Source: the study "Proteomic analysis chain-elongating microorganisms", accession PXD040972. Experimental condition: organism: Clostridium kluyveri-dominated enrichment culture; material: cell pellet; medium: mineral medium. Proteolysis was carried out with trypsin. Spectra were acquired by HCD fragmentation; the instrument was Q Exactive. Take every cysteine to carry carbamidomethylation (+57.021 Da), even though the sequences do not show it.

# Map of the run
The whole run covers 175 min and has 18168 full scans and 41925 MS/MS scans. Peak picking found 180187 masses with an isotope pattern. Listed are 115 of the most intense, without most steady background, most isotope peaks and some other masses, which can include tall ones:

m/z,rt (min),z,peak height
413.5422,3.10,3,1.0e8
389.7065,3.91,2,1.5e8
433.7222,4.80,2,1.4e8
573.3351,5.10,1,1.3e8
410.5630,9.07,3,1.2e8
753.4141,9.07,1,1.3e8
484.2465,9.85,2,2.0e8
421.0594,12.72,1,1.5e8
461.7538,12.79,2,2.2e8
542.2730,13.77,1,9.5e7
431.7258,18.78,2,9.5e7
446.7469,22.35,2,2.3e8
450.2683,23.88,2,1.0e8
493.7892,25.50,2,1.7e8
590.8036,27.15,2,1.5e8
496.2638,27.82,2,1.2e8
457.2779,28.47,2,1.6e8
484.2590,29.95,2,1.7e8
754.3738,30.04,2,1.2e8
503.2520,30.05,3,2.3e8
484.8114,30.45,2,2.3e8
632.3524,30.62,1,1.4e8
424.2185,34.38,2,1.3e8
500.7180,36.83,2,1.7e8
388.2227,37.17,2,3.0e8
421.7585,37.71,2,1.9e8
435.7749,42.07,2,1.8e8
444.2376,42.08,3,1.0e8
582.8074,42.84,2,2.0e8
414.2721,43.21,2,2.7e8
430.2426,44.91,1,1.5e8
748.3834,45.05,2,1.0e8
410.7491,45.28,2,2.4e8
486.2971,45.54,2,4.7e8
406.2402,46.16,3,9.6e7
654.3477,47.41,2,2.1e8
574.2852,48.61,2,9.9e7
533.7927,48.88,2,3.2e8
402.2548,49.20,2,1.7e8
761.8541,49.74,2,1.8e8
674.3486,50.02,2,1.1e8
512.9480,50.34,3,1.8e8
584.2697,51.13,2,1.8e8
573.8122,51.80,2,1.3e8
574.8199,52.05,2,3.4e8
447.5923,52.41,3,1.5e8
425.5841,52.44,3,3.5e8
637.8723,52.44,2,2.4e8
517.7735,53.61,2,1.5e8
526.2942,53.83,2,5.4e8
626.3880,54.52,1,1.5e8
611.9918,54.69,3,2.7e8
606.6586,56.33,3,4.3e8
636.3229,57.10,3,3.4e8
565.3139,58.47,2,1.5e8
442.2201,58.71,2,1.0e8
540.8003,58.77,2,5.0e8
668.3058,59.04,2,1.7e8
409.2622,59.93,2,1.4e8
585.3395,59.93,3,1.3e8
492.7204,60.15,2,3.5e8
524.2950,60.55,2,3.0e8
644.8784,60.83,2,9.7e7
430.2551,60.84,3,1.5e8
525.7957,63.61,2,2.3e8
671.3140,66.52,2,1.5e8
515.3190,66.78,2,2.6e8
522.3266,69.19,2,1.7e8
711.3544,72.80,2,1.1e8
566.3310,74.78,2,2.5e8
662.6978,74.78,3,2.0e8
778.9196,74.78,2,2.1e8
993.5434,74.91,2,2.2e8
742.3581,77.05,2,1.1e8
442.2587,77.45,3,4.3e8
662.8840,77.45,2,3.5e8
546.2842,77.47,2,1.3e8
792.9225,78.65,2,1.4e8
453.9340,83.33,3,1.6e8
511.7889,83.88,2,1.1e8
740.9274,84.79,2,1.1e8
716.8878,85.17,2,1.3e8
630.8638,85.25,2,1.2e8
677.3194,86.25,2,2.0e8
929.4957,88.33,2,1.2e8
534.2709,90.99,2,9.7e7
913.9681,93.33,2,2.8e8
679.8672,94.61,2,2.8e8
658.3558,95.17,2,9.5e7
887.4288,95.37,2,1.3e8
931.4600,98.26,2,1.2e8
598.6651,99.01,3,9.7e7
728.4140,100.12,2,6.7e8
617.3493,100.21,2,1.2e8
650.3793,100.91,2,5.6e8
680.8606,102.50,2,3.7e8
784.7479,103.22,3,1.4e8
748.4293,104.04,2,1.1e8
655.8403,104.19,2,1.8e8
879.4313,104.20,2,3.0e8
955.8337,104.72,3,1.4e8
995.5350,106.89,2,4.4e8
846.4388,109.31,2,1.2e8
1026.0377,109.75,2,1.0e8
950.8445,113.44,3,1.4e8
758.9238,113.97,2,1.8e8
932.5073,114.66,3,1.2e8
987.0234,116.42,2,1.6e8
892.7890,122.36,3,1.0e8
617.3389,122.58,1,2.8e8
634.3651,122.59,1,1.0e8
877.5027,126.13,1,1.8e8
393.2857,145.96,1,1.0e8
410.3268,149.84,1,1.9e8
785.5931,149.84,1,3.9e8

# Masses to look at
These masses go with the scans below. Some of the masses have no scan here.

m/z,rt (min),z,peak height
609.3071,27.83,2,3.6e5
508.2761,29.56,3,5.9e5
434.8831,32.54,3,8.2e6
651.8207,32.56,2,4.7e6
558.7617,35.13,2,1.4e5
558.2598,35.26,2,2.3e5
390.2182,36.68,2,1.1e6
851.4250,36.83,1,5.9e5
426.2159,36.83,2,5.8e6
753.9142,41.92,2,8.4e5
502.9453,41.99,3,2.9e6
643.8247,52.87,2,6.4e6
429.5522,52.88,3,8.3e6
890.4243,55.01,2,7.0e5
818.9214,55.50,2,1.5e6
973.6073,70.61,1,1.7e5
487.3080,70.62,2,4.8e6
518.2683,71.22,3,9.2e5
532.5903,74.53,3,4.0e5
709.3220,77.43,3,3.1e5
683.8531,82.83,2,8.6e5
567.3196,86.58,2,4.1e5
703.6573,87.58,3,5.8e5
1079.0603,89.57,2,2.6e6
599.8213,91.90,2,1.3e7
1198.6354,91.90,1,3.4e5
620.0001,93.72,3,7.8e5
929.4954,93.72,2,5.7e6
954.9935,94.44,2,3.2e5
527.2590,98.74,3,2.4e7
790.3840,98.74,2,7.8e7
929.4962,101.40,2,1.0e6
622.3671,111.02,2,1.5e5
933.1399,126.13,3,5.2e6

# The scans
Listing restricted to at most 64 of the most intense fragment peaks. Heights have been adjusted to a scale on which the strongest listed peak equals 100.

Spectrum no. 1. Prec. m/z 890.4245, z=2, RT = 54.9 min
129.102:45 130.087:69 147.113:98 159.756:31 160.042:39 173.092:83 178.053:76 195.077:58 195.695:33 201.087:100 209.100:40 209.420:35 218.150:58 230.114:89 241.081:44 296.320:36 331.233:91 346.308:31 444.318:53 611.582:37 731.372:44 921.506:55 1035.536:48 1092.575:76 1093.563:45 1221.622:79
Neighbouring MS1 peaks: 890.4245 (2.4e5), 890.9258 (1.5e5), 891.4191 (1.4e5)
Candidate: AETQEEGNANYEILAK (0.99)
Marked peaks: 129.102 y1-H2O, 130.087 y1-NH3, 147.113 y1, 173.092 a2, 201.087 b2, 218.150 y2, 230.114 TQ internal, 331.233 y3, 444.318 y4, 921.506 y8, 1035.536 y9, 1092.575 y10, 1221.622 y11

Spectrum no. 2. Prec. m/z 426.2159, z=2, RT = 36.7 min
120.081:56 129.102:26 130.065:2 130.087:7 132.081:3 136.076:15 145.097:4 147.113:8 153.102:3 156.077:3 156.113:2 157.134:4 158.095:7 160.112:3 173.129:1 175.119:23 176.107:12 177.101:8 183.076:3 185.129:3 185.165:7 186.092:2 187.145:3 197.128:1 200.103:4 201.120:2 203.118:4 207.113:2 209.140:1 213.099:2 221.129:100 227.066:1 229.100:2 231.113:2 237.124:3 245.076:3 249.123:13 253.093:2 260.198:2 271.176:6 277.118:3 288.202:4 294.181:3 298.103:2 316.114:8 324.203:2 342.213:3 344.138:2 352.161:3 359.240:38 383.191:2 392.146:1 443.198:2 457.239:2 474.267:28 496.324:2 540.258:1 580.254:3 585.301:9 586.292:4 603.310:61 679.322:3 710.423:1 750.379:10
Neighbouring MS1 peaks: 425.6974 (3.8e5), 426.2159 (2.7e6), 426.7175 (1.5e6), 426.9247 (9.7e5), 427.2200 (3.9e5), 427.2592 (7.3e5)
Candidate: TFEDAIR (0.99)
Marked peaks: 120.081 imm. F, 157.134 AI-CO internal, 175.119 y1, 185.129 AI internal, 221.129 a2, 227.066 ED-H2O internal, 231.113 b2-H2O, 245.076 ED internal, 249.123 b2, 271.176 y2-NH3, 277.118 FE internal, 288.202 y2, 298.103 EDA-H2O internal, 316.114 EDA internal, 342.213 y3-NH3, 359.240 y3, 392.146 FED internal, 457.239 y4-NH3, 474.267 y4, 585.301 y5-H2O, 603.310 y5, 750.379 y6

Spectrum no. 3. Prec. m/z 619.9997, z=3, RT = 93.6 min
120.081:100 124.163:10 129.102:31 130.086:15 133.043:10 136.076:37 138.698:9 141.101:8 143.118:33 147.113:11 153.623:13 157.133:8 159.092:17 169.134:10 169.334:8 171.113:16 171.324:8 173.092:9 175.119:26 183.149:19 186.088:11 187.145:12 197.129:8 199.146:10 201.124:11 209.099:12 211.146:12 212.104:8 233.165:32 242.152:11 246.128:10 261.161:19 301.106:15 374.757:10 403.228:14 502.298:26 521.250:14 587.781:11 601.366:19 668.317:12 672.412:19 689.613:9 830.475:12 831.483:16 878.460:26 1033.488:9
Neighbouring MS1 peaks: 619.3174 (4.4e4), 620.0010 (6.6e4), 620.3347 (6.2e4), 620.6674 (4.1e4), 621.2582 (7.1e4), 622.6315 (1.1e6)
Candidate: GLATLCIGGGQGTAVVVER (0.90)
Marked peaks: 133.043 imm. C(cam), 143.118 a2, 171.113 b2, 175.119 y1, 242.152 b3, 403.228 y3, 502.298 y4, 601.366 y5, 672.412 y6, 830.475 y8

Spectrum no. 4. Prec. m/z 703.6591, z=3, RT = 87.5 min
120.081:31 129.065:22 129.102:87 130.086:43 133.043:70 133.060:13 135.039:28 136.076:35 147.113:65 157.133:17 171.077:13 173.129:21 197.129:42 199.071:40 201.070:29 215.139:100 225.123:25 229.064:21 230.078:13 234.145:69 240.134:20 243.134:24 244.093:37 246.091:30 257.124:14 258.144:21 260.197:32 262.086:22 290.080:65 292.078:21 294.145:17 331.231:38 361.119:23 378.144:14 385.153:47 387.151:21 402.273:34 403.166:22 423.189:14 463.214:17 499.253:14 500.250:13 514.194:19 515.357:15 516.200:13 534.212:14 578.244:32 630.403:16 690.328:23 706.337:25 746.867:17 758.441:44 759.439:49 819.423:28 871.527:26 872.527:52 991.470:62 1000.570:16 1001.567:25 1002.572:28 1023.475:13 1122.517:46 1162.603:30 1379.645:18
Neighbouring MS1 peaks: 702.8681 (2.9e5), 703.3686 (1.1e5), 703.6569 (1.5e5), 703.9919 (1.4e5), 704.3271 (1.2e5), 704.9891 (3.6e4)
Candidate: MNDQQLGSLMGDIKDNDSK (0.99)
Marked peaks: 129.102 y1-H2O, 130.086 y1-NH3, 147.113 y1, 229.064 b2-NH3, 234.145 y2, 240.134 LGS-H2O internal, 246.091 b2, 258.144 LGS internal, 361.119 b3, 463.214 y4, 578.244 y5, 690.328 y13++, 706.337 y6, 746.867 y14++, 819.423 y7, 991.470 y9, 1122.517 y10, 1379.645 y13

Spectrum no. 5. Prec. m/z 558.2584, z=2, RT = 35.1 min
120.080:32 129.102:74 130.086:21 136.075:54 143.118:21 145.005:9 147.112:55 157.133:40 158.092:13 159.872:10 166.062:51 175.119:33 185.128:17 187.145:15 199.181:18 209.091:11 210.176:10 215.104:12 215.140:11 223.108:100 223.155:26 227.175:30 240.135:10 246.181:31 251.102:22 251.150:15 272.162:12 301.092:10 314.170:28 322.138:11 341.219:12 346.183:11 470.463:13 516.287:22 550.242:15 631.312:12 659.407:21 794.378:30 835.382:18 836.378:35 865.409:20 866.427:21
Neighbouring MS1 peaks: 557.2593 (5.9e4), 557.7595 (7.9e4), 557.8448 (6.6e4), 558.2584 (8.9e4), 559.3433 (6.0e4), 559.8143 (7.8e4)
Candidate: SYAYDAVGNR (0.99)
Marked peaks: 136.075 imm. Y, 158.092 y1-NH3, 175.119 y1, 223.108 a2, 251.102 b2, 322.138 b3, 346.183 y3, 516.287 y5, 631.312 y6, 794.378 y7, 865.409 y8

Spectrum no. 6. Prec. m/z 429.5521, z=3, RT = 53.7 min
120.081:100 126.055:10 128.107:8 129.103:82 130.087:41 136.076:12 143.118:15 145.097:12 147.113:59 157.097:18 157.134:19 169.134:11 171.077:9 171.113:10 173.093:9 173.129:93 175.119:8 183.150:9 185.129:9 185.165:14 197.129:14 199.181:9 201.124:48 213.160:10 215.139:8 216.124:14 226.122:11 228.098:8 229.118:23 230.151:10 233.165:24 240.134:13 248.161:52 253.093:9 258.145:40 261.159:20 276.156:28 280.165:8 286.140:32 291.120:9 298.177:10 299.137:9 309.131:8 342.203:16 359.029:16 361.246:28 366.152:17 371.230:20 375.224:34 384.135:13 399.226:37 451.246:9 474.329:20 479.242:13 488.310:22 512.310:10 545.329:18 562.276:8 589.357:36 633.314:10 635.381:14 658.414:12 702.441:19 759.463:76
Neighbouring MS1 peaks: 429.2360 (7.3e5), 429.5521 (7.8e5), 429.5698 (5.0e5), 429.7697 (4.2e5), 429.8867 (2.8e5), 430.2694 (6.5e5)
Candidate: ESISIDHMINK (0.90)
Marked peaks: 129.103 y1-H2O, 130.087 y1-NH3, 147.113 y1, 261.159 y2, 479.242 y8++

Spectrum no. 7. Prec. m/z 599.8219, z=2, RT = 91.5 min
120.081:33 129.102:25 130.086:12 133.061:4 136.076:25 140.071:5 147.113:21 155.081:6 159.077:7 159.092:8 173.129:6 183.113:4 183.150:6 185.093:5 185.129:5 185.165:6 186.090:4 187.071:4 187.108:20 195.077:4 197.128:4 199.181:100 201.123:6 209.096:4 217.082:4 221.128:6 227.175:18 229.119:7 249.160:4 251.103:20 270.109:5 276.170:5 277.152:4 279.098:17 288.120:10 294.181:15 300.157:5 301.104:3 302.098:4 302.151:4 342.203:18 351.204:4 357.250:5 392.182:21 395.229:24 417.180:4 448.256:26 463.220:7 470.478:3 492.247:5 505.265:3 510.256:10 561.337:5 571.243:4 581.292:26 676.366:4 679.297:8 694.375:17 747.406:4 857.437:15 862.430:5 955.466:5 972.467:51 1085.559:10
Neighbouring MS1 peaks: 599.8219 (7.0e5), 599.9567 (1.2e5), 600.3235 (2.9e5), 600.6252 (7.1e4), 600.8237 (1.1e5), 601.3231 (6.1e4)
Candidate: IIDYIADTFK (0.99)
Marked peaks: 120.081 imm. F, 129.102 y1-H2O, 130.086 y1-NH3, 136.076 imm. Y, 147.113 y1, 159.077 AD-CO internal, 185.129 IA internal, 187.071 AD internal, 199.181 a2, 201.123 ID-CO internal, 217.082 DT internal, 227.175 b2, 229.119 ID internal, 251.103 DY-CO internal, 270.109 ADT-H2O internal, 276.170 y2-H2O, 277.152 y2-NH3, 279.098 DY internal, 288.120 ADT internal, 294.181 y2, 300.157 IAD internal, 342.203 b3, 392.182 IDY internal, 395.229 y3, 463.220 DYIA internal, 492.247 y4-H2O, 505.265 b4, 510.256 y4, 581.292 y5, 676.366 y6-H2O, 694.375 y6, 857.437 y7, 972.467 y8, 1085.559 y9

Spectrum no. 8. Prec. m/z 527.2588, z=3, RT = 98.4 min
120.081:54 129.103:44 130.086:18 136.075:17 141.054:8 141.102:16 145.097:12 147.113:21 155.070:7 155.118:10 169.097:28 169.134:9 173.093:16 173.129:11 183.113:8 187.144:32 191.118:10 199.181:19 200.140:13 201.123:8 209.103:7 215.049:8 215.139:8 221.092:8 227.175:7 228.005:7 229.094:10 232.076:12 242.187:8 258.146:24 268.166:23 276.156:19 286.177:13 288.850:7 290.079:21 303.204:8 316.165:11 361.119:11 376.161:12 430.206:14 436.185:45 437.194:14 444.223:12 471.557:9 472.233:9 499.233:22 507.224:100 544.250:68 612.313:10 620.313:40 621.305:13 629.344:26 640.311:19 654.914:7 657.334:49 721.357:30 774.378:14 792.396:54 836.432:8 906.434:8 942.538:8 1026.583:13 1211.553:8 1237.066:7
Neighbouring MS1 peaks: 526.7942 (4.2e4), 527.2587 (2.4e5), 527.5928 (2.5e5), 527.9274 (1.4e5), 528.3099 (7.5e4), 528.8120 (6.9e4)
Candidate: PAFGGNLMATIACEK (0.99)
Marked peaks: 120.081 imm. F, 129.103 y1-H2O, 130.086 y1-NH3, 141.102 a2, 145.097 AT-CO internal, 147.113 y1, 169.097 b2, 173.093 AT internal, 187.144 TI-CO internal, 215.139 TI internal, 229.094 GGN internal, 232.076 AC internal, 258.146 y2-H2O, 268.166 ATI-H2O internal, 276.156 y2, 286.177 ATI internal, 290.079 CE internal, 316.165 b3, 361.119 ACE internal, 376.161 FGGN internal, 430.206 b5, 436.185 y3, 507.224 y4, 544.250 b6, 620.313 y5, 629.344 a7, 640.311 b7-NH3, 657.334 b7, 721.357 y6, 774.378 y7-H2O, 792.396 y7

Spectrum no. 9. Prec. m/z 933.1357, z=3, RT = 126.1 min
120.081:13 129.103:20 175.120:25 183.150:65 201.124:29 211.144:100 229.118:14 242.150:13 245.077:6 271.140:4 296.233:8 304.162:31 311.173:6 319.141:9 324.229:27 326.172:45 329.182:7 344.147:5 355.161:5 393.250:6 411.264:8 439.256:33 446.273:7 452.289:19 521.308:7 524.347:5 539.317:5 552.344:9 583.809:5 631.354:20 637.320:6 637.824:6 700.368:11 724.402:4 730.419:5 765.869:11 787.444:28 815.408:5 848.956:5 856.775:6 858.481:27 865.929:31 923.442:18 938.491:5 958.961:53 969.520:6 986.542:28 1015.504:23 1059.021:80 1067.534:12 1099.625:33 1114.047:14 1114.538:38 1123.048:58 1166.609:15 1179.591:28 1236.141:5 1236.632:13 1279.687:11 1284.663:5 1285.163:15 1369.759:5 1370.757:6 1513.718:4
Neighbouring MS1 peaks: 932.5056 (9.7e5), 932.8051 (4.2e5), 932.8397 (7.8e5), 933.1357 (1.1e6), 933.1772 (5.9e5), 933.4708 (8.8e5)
Candidate: DLPLIQSLADTVGAELGCSRPVAEER isolated at M+1 (0.90)
Marked peaks: 175.120 y1, 183.150 LP-CO internal, 201.124 a2, 211.144 LP internal, 229.118 b2, 242.150 IQ internal, 304.162 y2, 311.173 IQS-H2O internal, 324.229 LPL internal, 326.172 b3, 329.182 IQS internal, 411.264 a4, 439.256 b4, 452.289 PLIQ internal, 524.347 a5, 539.317 PLIQS internal, 552.344 b5, 637.320 y11++, 637.824 y11++ M+1, 700.368 y6, 765.869 y14++, 815.408 y15++, 856.775 y24+++, 865.929 y16++, 923.442 y17++, 958.961 y18++, 1015.504 y19++, 1059.021 y20++, 1114.047 y21-H2O++, 1114.538 y21-NH3++, 1123.048 y21++, 1179.591 y22++, 1236.141 y23++, 1236.632 y23++ M+1, 1284.663 y24++, 1285.163 y24++ M+1, 1513.718 y14-NH3

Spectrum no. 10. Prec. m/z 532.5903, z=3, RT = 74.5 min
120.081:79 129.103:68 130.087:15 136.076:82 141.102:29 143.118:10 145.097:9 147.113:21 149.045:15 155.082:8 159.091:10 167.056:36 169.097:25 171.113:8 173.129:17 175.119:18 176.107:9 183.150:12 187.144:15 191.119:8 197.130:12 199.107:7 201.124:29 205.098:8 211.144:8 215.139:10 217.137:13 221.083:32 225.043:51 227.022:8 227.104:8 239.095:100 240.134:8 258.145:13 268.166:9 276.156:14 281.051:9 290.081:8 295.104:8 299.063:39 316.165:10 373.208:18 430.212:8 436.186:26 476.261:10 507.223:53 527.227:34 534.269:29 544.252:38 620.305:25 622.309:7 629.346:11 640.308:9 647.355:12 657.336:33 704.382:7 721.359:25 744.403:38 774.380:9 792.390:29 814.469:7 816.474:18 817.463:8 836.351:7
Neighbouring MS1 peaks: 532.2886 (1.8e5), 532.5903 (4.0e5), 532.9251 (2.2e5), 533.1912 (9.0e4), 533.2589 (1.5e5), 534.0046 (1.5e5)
Relative to scan 8, the neutral mass is about 15.99 Da heavier. Shared peaks include scan 8's b7, y1, y2, y3, y4, y5, y6 and y7.
Candidate: PAFGGNLM(+15.99)ATIACEK (0.99)
Marked peaks: 120.081 imm. F, 129.103 y1-H2O, 130.087 y1-NH3, 141.102 a2, 147.113 y1, 169.097 b2, 258.145 y2-H2O, 276.156 y2, 316.165 b3, 430.212 b5, 436.186 y3, 507.223 y4, 527.227 b6-NH3, 544.252 b6, 620.305 y5, 640.308 b7-NH3, 657.336 b7, 721.359 y6, 774.380 y7-H2O, 792.390 y7

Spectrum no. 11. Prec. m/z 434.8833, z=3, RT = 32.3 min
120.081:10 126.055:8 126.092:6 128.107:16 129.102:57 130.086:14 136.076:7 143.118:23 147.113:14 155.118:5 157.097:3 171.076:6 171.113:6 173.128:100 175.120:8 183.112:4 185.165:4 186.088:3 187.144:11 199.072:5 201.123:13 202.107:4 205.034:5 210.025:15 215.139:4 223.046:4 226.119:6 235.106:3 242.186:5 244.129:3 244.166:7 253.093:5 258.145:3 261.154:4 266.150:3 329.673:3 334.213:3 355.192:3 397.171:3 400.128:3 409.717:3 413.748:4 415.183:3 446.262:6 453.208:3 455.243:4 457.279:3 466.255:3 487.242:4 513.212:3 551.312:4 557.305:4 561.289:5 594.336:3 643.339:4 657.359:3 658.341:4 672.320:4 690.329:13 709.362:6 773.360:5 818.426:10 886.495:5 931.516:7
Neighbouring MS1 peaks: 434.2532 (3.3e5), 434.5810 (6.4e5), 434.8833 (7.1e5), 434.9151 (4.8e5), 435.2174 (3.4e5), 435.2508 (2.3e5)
Compared with scan 6, this peptide measures about 15.99 Da heavier. Shared peaks include that scan's y1 and y2. Moved by the same mass, divided by the ion's charge: that scan's y8++ to 487.242.
Candidate: ESISIDHM(+15.99)INK (0.90)
Marked peaks: 129.102 y1-H2O, 130.086 y1-NH3, 147.113 y1, 199.072 b2-H2O, 244.129 y2-NH3, 261.154 y2, 329.673 y5++, 455.243 y8-CH4SO++, 457.279 y4-CH4SO, 487.242 y8++, 594.336 y5-CH4SO, 658.341 y5, 709.362 y6-CH4SO, 773.360 y6

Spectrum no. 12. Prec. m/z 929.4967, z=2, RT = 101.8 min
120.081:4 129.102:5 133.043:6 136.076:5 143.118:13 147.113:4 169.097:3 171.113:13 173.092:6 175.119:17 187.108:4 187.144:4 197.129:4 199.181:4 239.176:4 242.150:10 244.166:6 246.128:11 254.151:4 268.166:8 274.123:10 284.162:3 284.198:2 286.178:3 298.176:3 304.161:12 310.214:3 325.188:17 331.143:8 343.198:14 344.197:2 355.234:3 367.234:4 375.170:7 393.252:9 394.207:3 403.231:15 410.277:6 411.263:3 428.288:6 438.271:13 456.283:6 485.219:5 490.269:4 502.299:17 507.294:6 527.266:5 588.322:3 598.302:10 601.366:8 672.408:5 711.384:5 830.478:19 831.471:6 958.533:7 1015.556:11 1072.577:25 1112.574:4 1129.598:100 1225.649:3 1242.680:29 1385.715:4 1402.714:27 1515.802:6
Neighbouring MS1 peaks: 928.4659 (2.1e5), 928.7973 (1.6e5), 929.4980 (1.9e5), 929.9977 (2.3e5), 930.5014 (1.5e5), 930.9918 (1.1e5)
The same neutral mass as scan 3, at another charge, but 8 min later. Recurring here: scan 3's b2, b3, y1, y3, y4, y5, y6 and y8.
Candidate: GLATLCIGGGQGTAVVVER (0.99)
Marked peaks: 133.043 imm. C(cam), 143.118 a2, 171.113 b2, 173.092 AT internal, 175.119 y1, 242.150 b3, 246.128 LC-CO internal, 268.166 LAT-H2O internal, 274.123 LC internal, 286.178 LAT internal, 304.161 y2, 325.188 b4-H2O, 331.143 CIG internal, 343.198 b4, 375.170 TLC internal, 403.231 y3, 428.288 a5, 438.271 b5-H2O, 456.283 b5, 502.299 y4, 598.302 b6-H2O, 601.366 y5, 672.408 y6, 711.384 b7-H2O, 830.478 y8, 958.533 y9, 1015.556 y10, 1072.577 y11, 1112.574 y12-NH3, 1129.598 y12, 1225.649 y13-NH3, 1242.680 y13, 1402.714 y14, 1515.802 y15

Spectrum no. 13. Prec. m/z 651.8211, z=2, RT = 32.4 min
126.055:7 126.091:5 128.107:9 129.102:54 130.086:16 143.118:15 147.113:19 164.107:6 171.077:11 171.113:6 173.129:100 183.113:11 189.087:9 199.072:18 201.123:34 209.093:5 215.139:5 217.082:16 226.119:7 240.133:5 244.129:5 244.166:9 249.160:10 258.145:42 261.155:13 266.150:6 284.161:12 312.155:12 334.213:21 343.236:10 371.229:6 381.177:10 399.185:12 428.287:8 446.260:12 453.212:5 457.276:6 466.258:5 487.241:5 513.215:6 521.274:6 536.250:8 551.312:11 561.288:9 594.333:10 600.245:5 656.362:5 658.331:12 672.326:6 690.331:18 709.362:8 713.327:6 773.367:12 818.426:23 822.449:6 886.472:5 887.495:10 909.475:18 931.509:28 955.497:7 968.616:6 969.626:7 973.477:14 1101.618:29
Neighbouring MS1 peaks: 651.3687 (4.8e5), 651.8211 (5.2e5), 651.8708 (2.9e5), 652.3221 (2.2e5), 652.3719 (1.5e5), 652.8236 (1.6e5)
Same neutral mass as scan 11, in a different charge state and at about the same time. Shared peaks include that scan's y1, y2, y5, y6 and y8++.
Candidate: ESISIDHM(+15.99)INK (0.99)
Marked peaks: 129.102 y1-H2O, 130.086 y1-NH3, 147.113 y1, 189.087 a2, 199.072 b2-H2O, 217.082 b2, 244.129 y2-NH3, 261.155 y2, 312.155 b3-H2O, 399.185 b4-H2O, 457.276 y4-CH4SO, 487.241 y8++, 521.274 y4, 594.333 y5-CH4SO, 658.331 y5, 709.362 y6-CH4SO, 773.367 y6, 822.449 y7-CH4SO, 909.475 y8-CH4SO, 973.477 y8

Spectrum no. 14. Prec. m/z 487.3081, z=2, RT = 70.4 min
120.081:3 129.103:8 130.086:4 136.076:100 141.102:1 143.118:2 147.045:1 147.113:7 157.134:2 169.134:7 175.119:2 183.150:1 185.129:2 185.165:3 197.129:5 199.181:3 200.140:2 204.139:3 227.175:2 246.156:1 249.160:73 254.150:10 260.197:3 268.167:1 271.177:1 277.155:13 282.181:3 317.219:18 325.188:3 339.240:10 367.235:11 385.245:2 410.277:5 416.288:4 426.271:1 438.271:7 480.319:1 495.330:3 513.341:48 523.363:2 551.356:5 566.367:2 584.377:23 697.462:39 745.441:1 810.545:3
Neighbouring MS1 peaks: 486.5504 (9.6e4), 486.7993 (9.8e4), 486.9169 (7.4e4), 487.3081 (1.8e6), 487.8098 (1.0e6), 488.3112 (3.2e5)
Candidate: YIIAPVGLK (0.99)
Marked peaks: 129.103 y1-H2O, 130.086 y1-NH3, 136.076 imm. Y, 147.113 y1, 157.134 IA-CO internal, 169.134 PV-CO internal, 185.129 IA internal, 197.129 PV internal, 199.181 II-CO internal, 227.175 II internal, 249.160 a2, 254.150 PVG internal, 260.197 y2, 268.167 APV internal, 277.155 b2, 282.181 IAP internal, 317.219 y3, 325.188 APVG internal, 367.235 PVGL internal, 416.288 y4, 513.341 y5, 584.377 y6, 697.462 y7, 810.545 y8

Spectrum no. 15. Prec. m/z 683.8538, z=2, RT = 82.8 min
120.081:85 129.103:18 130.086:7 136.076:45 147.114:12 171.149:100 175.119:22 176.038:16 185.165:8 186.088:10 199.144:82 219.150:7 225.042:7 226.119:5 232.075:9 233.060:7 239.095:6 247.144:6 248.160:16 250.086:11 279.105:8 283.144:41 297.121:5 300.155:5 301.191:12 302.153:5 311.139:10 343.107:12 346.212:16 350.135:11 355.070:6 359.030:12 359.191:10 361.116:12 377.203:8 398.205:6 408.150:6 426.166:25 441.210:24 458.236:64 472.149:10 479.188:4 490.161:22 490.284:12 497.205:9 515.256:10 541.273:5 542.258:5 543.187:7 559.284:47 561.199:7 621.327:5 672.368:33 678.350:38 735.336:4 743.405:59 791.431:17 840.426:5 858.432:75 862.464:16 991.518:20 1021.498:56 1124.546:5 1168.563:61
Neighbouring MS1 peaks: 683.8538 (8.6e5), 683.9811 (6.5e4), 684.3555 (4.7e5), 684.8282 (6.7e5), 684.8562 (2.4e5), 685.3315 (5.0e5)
Candidate: VVFYDALTPGER (0.99)
Marked peaks: 120.081 imm. F, 136.076 imm. Y, 171.149 a2, 175.119 y1, 199.144 b2, 219.150 VF-CO internal, 247.144 VF internal, 283.144 FY-CO internal, 300.155 DAL internal, 311.139 FY internal, 346.212 b3, 350.135 YDA internal, 426.166 FYD internal, 441.210 y4-NH3, 458.236 y4, 497.205 FYDA internal, 541.273 y5-H2O, 542.258 y5-NH3, 559.284 y5, 672.368 y6, 743.405 y7, 840.426 y8-H2O, 858.432 y8, 1021.498 y9, 1168.563 y10

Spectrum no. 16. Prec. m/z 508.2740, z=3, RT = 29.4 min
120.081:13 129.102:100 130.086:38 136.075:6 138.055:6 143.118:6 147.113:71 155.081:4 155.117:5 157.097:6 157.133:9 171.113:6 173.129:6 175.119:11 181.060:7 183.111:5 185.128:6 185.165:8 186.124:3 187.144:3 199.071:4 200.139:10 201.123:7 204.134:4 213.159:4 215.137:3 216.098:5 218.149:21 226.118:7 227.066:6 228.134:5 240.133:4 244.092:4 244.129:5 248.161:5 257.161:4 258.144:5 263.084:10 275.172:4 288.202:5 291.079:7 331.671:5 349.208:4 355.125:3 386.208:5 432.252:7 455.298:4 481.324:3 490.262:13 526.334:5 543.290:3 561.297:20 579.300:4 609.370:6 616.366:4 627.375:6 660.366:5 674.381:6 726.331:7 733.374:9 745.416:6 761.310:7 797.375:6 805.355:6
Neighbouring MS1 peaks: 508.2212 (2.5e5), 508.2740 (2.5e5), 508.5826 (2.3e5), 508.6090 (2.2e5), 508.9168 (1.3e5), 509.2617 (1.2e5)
Candidate: AKLAAATVAM(+15.99)ETTTK (0.99)
Marked peaks: 129.102 y1-H2O, 130.086 y1-NH3, 147.113 y1, 183.111 b2-NH3, 200.139 b2, 226.118 AAT-H2O internal, 244.129 AAT internal, 248.161 y2, 349.208 y3, 432.252 y4-H2O, 455.298 b5, 526.334 b6, 579.300 y5, 609.370 b7-H2O, 627.375 b7, 726.331 y6, 733.374 y7-CH4SO, 797.375 y7

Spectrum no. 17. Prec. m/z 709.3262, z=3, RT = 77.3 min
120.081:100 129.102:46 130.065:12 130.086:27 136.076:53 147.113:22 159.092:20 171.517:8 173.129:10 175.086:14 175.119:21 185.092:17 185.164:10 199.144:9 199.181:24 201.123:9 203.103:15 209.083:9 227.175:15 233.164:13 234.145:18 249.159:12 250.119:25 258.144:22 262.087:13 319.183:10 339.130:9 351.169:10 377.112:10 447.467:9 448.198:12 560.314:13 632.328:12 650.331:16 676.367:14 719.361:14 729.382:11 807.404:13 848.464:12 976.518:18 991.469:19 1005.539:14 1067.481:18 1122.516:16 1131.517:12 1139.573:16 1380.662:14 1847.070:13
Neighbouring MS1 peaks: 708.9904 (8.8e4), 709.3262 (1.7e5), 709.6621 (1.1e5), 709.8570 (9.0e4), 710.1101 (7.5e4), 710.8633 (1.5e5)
Candidate: M(+15.99)NDQQLGSLMGDIKDNDSK isolated at M+1 (0.90)
Marked peaks: 129.102 y1-H2O, 130.086 y1-NH3, 147.113 y1, 175.086 y3++, 234.145 y2, 262.087 b2, 377.112 b3, 991.469 y9, 1122.516 y10

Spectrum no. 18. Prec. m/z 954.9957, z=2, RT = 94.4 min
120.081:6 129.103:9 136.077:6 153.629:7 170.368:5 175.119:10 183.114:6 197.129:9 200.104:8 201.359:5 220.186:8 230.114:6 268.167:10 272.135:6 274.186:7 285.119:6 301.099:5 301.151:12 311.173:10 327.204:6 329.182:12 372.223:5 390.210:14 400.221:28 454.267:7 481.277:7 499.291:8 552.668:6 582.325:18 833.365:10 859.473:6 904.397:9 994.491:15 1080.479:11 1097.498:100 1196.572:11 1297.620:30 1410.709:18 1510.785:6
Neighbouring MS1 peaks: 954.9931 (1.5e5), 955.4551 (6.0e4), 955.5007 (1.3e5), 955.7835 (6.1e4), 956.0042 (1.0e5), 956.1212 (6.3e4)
Candidate: VTQAVITVPAYFNDSQR (0.99)
Marked peaks: 120.081 imm. F, 136.077 imm. Y, 175.119 y1, 183.114 b2-H2O, 197.129 VP internal, 200.104 QA internal, 230.114 TQ internal, 268.167 VPA internal, 301.151 TQA internal, 311.173 b3-H2O, 329.182 b3, 372.223 a4, 390.210 y3, 400.221 b4, 481.277 b5-H2O, 499.291 b5, 1080.479 y9-NH3, 1097.498 y9, 1196.572 y10, 1297.620 y11, 1410.709 y12

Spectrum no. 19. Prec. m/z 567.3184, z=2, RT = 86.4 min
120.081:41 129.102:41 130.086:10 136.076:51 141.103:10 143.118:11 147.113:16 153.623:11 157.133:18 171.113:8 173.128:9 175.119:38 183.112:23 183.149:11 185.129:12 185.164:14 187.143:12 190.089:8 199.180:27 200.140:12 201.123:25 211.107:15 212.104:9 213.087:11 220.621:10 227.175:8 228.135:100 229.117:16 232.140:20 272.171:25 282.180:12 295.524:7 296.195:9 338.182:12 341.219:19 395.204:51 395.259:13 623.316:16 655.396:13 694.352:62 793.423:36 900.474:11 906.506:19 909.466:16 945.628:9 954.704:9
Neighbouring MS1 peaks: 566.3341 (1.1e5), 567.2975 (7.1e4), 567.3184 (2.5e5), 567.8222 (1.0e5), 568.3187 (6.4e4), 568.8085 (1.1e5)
Candidate: LNLVALDGYR (0.99)
Marked peaks: 136.076 imm. Y, 143.118 VA-CO internal, 157.133 AL-CO internal, 171.113 VA internal, 175.119 y1, 185.129 AL internal, 200.140 a2, 201.123 LD-CO internal, 211.107 b2-NH3, 228.135 b2, 229.117 LD internal, 338.182 y2, 341.219 b3, 395.204 y3, 623.316 y5, 694.352 y6, 793.423 y7, 906.506 y8

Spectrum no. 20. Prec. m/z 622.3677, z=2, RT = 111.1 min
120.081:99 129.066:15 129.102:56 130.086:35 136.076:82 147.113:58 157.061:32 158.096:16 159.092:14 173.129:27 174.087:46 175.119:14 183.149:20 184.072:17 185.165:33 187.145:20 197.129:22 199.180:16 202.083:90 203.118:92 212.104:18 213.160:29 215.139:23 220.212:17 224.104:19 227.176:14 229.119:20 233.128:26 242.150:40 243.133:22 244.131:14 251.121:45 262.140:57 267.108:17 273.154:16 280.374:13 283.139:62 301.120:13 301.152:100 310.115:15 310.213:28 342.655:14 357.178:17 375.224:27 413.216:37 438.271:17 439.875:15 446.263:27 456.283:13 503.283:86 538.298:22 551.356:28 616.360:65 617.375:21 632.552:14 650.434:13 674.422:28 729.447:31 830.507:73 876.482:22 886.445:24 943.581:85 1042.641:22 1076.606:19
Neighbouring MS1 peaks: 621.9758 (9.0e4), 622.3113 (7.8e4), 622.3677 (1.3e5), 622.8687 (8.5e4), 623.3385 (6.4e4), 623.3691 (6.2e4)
Candidate: NSVLTLLGALDK (0.99)
Marked peaks: 129.066 GA internal, 129.102 y1-H2O, 130.086 y1-NH3, 147.113 y1, 174.087 a2, 184.072 b2-H2O, 185.165 VL-CO internal, 187.145 LT-CO internal, 197.129 LT-H2O internal, 199.180 LL-CO internal, 202.083 b2, 213.160 VL internal, 215.139 LT internal, 227.176 LL internal, 229.119 LD internal, 242.150 LGA internal, 244.131 y2-H2O, 262.140 y2, 273.154 a3, 283.139 b3-H2O, 301.152 b3, 357.178 GALD internal, 375.224 y3, 446.263 y4, 503.283 y5, 616.360 y6, 729.447 y7, 830.507 y8, 943.581 y9, 1042.641 y10

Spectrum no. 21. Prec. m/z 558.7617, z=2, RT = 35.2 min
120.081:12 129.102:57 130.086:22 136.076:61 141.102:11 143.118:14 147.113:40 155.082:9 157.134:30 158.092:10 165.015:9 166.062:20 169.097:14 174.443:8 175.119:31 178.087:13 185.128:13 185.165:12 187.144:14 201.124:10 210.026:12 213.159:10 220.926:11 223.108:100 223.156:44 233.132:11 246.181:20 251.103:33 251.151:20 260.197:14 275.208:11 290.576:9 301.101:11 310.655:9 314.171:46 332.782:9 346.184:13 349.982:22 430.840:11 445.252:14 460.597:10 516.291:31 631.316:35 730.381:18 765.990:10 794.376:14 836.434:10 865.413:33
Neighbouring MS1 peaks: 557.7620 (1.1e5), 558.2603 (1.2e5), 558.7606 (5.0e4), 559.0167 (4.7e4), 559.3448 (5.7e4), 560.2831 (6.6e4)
Candidate: SYAYDAVGNR isolated at M+1 (0.99)
Marked peaks: 136.076 imm. Y, 158.092 y1-NH3, 175.119 y1, 223.108 a2, 251.103 b2, 346.184 y3, 445.252 y4, 516.291 y5, 631.316 y6, 794.376 y7, 865.413 y8

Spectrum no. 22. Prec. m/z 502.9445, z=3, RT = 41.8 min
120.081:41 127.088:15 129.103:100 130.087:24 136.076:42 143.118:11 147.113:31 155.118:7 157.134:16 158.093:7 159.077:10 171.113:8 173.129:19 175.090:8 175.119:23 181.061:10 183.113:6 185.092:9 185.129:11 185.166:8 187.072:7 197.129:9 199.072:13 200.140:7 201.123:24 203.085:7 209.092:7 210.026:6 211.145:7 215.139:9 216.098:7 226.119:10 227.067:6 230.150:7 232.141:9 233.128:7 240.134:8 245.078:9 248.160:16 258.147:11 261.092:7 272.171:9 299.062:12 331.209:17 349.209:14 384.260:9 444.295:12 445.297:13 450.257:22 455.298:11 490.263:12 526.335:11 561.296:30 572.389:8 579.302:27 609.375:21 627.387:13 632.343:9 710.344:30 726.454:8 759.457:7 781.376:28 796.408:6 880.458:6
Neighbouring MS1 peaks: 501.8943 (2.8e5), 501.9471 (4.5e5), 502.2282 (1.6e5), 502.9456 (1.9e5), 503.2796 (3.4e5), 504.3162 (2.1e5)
Against scan 16, this peptide measures about 15.99 Da lighter. Shared peaks include that scan's b2, b5, b6, b7, y1, y2, y3 and y5. Moved by the same mass: that scan's y6 to 710.344, y7 to 781.376.
Candidate: AKLAAATVAMETTTK (0.99)
Marked peaks: 129.103 y1-H2O, 130.087 y1-NH3, 147.113 y1, 183.113 b2-NH3, 200.140 b2, 230.150 y2-H2O, 248.160 y2, 349.209 y3, 384.260 b4, 450.257 y4, 455.298 b5, 526.335 b6, 561.296 y5-H2O, 579.302 y5, 609.375 b7-H2O, 627.387 b7, 710.344 y6, 726.454 b8, 781.376 y7, 880.458 y8

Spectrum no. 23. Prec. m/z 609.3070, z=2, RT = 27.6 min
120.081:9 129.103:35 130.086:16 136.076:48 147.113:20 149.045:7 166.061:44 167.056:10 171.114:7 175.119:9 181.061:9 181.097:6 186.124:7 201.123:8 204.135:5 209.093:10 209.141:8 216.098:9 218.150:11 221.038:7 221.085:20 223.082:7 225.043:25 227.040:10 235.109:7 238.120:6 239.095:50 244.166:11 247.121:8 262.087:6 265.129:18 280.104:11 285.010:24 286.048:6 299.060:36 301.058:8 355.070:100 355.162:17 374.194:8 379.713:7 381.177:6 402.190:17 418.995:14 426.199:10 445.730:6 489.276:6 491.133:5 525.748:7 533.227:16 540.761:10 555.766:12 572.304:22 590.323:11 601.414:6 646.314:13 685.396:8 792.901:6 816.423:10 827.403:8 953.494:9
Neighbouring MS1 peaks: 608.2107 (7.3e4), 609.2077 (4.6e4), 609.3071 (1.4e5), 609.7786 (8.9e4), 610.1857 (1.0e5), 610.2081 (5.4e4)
Candidate: unknown

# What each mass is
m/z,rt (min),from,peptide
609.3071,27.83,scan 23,no label
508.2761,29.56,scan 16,AKLAAATVAM(+15.99)ETTTK
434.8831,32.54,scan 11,ESISIDHM(+15.99)INK
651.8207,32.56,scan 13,ESISIDHM(+15.99)INK
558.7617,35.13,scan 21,SYAYDAVGNR isolated at M+1
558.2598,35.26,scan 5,SYAYDAVGNR
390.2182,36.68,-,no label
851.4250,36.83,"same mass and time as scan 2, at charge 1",TFEDAIR
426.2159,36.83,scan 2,TFEDAIR
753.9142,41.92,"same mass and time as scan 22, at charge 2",AKLAAATVAMETTTK
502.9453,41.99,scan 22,AKLAAATVAMETTTK
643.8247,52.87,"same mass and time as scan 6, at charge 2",ESISIDHMINK
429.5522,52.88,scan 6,ESISIDHMINK
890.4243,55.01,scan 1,AETQEEGNANYEILAK
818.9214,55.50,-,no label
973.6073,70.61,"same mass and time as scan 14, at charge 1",YIIAPVGLK
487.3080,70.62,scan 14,YIIAPVGLK
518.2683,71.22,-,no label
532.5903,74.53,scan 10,PAFGGNLM(+15.99)ATIACEK
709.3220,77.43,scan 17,M(+15.99)NDQQLGSLMGDIKDNDSK isolated at M+1
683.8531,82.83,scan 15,VVFYDALTPGER
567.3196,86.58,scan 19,LNLVALDGYR
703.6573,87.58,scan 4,MNDQQLGSLMGDIKDNDSK
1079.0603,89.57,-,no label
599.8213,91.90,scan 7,IIDYIADTFK
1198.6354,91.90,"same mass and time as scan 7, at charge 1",IIDYIADTFK
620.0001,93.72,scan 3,GLATLCIGGGQGTAVVVER
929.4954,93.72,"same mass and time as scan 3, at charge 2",GLATLCIGGGQGTAVVVER
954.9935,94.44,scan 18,VTQAVITVPAYFNDSQR
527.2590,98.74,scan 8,PAFGGNLMATIACEK
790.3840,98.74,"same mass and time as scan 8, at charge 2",PAFGGNLMATIACEK
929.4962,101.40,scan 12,GLATLCIGGGQGTAVVVER
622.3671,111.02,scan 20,NSVLTLLGALDK
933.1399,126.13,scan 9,DLPLIQSLADTVGAELGCSRPVAEER isolated at M+1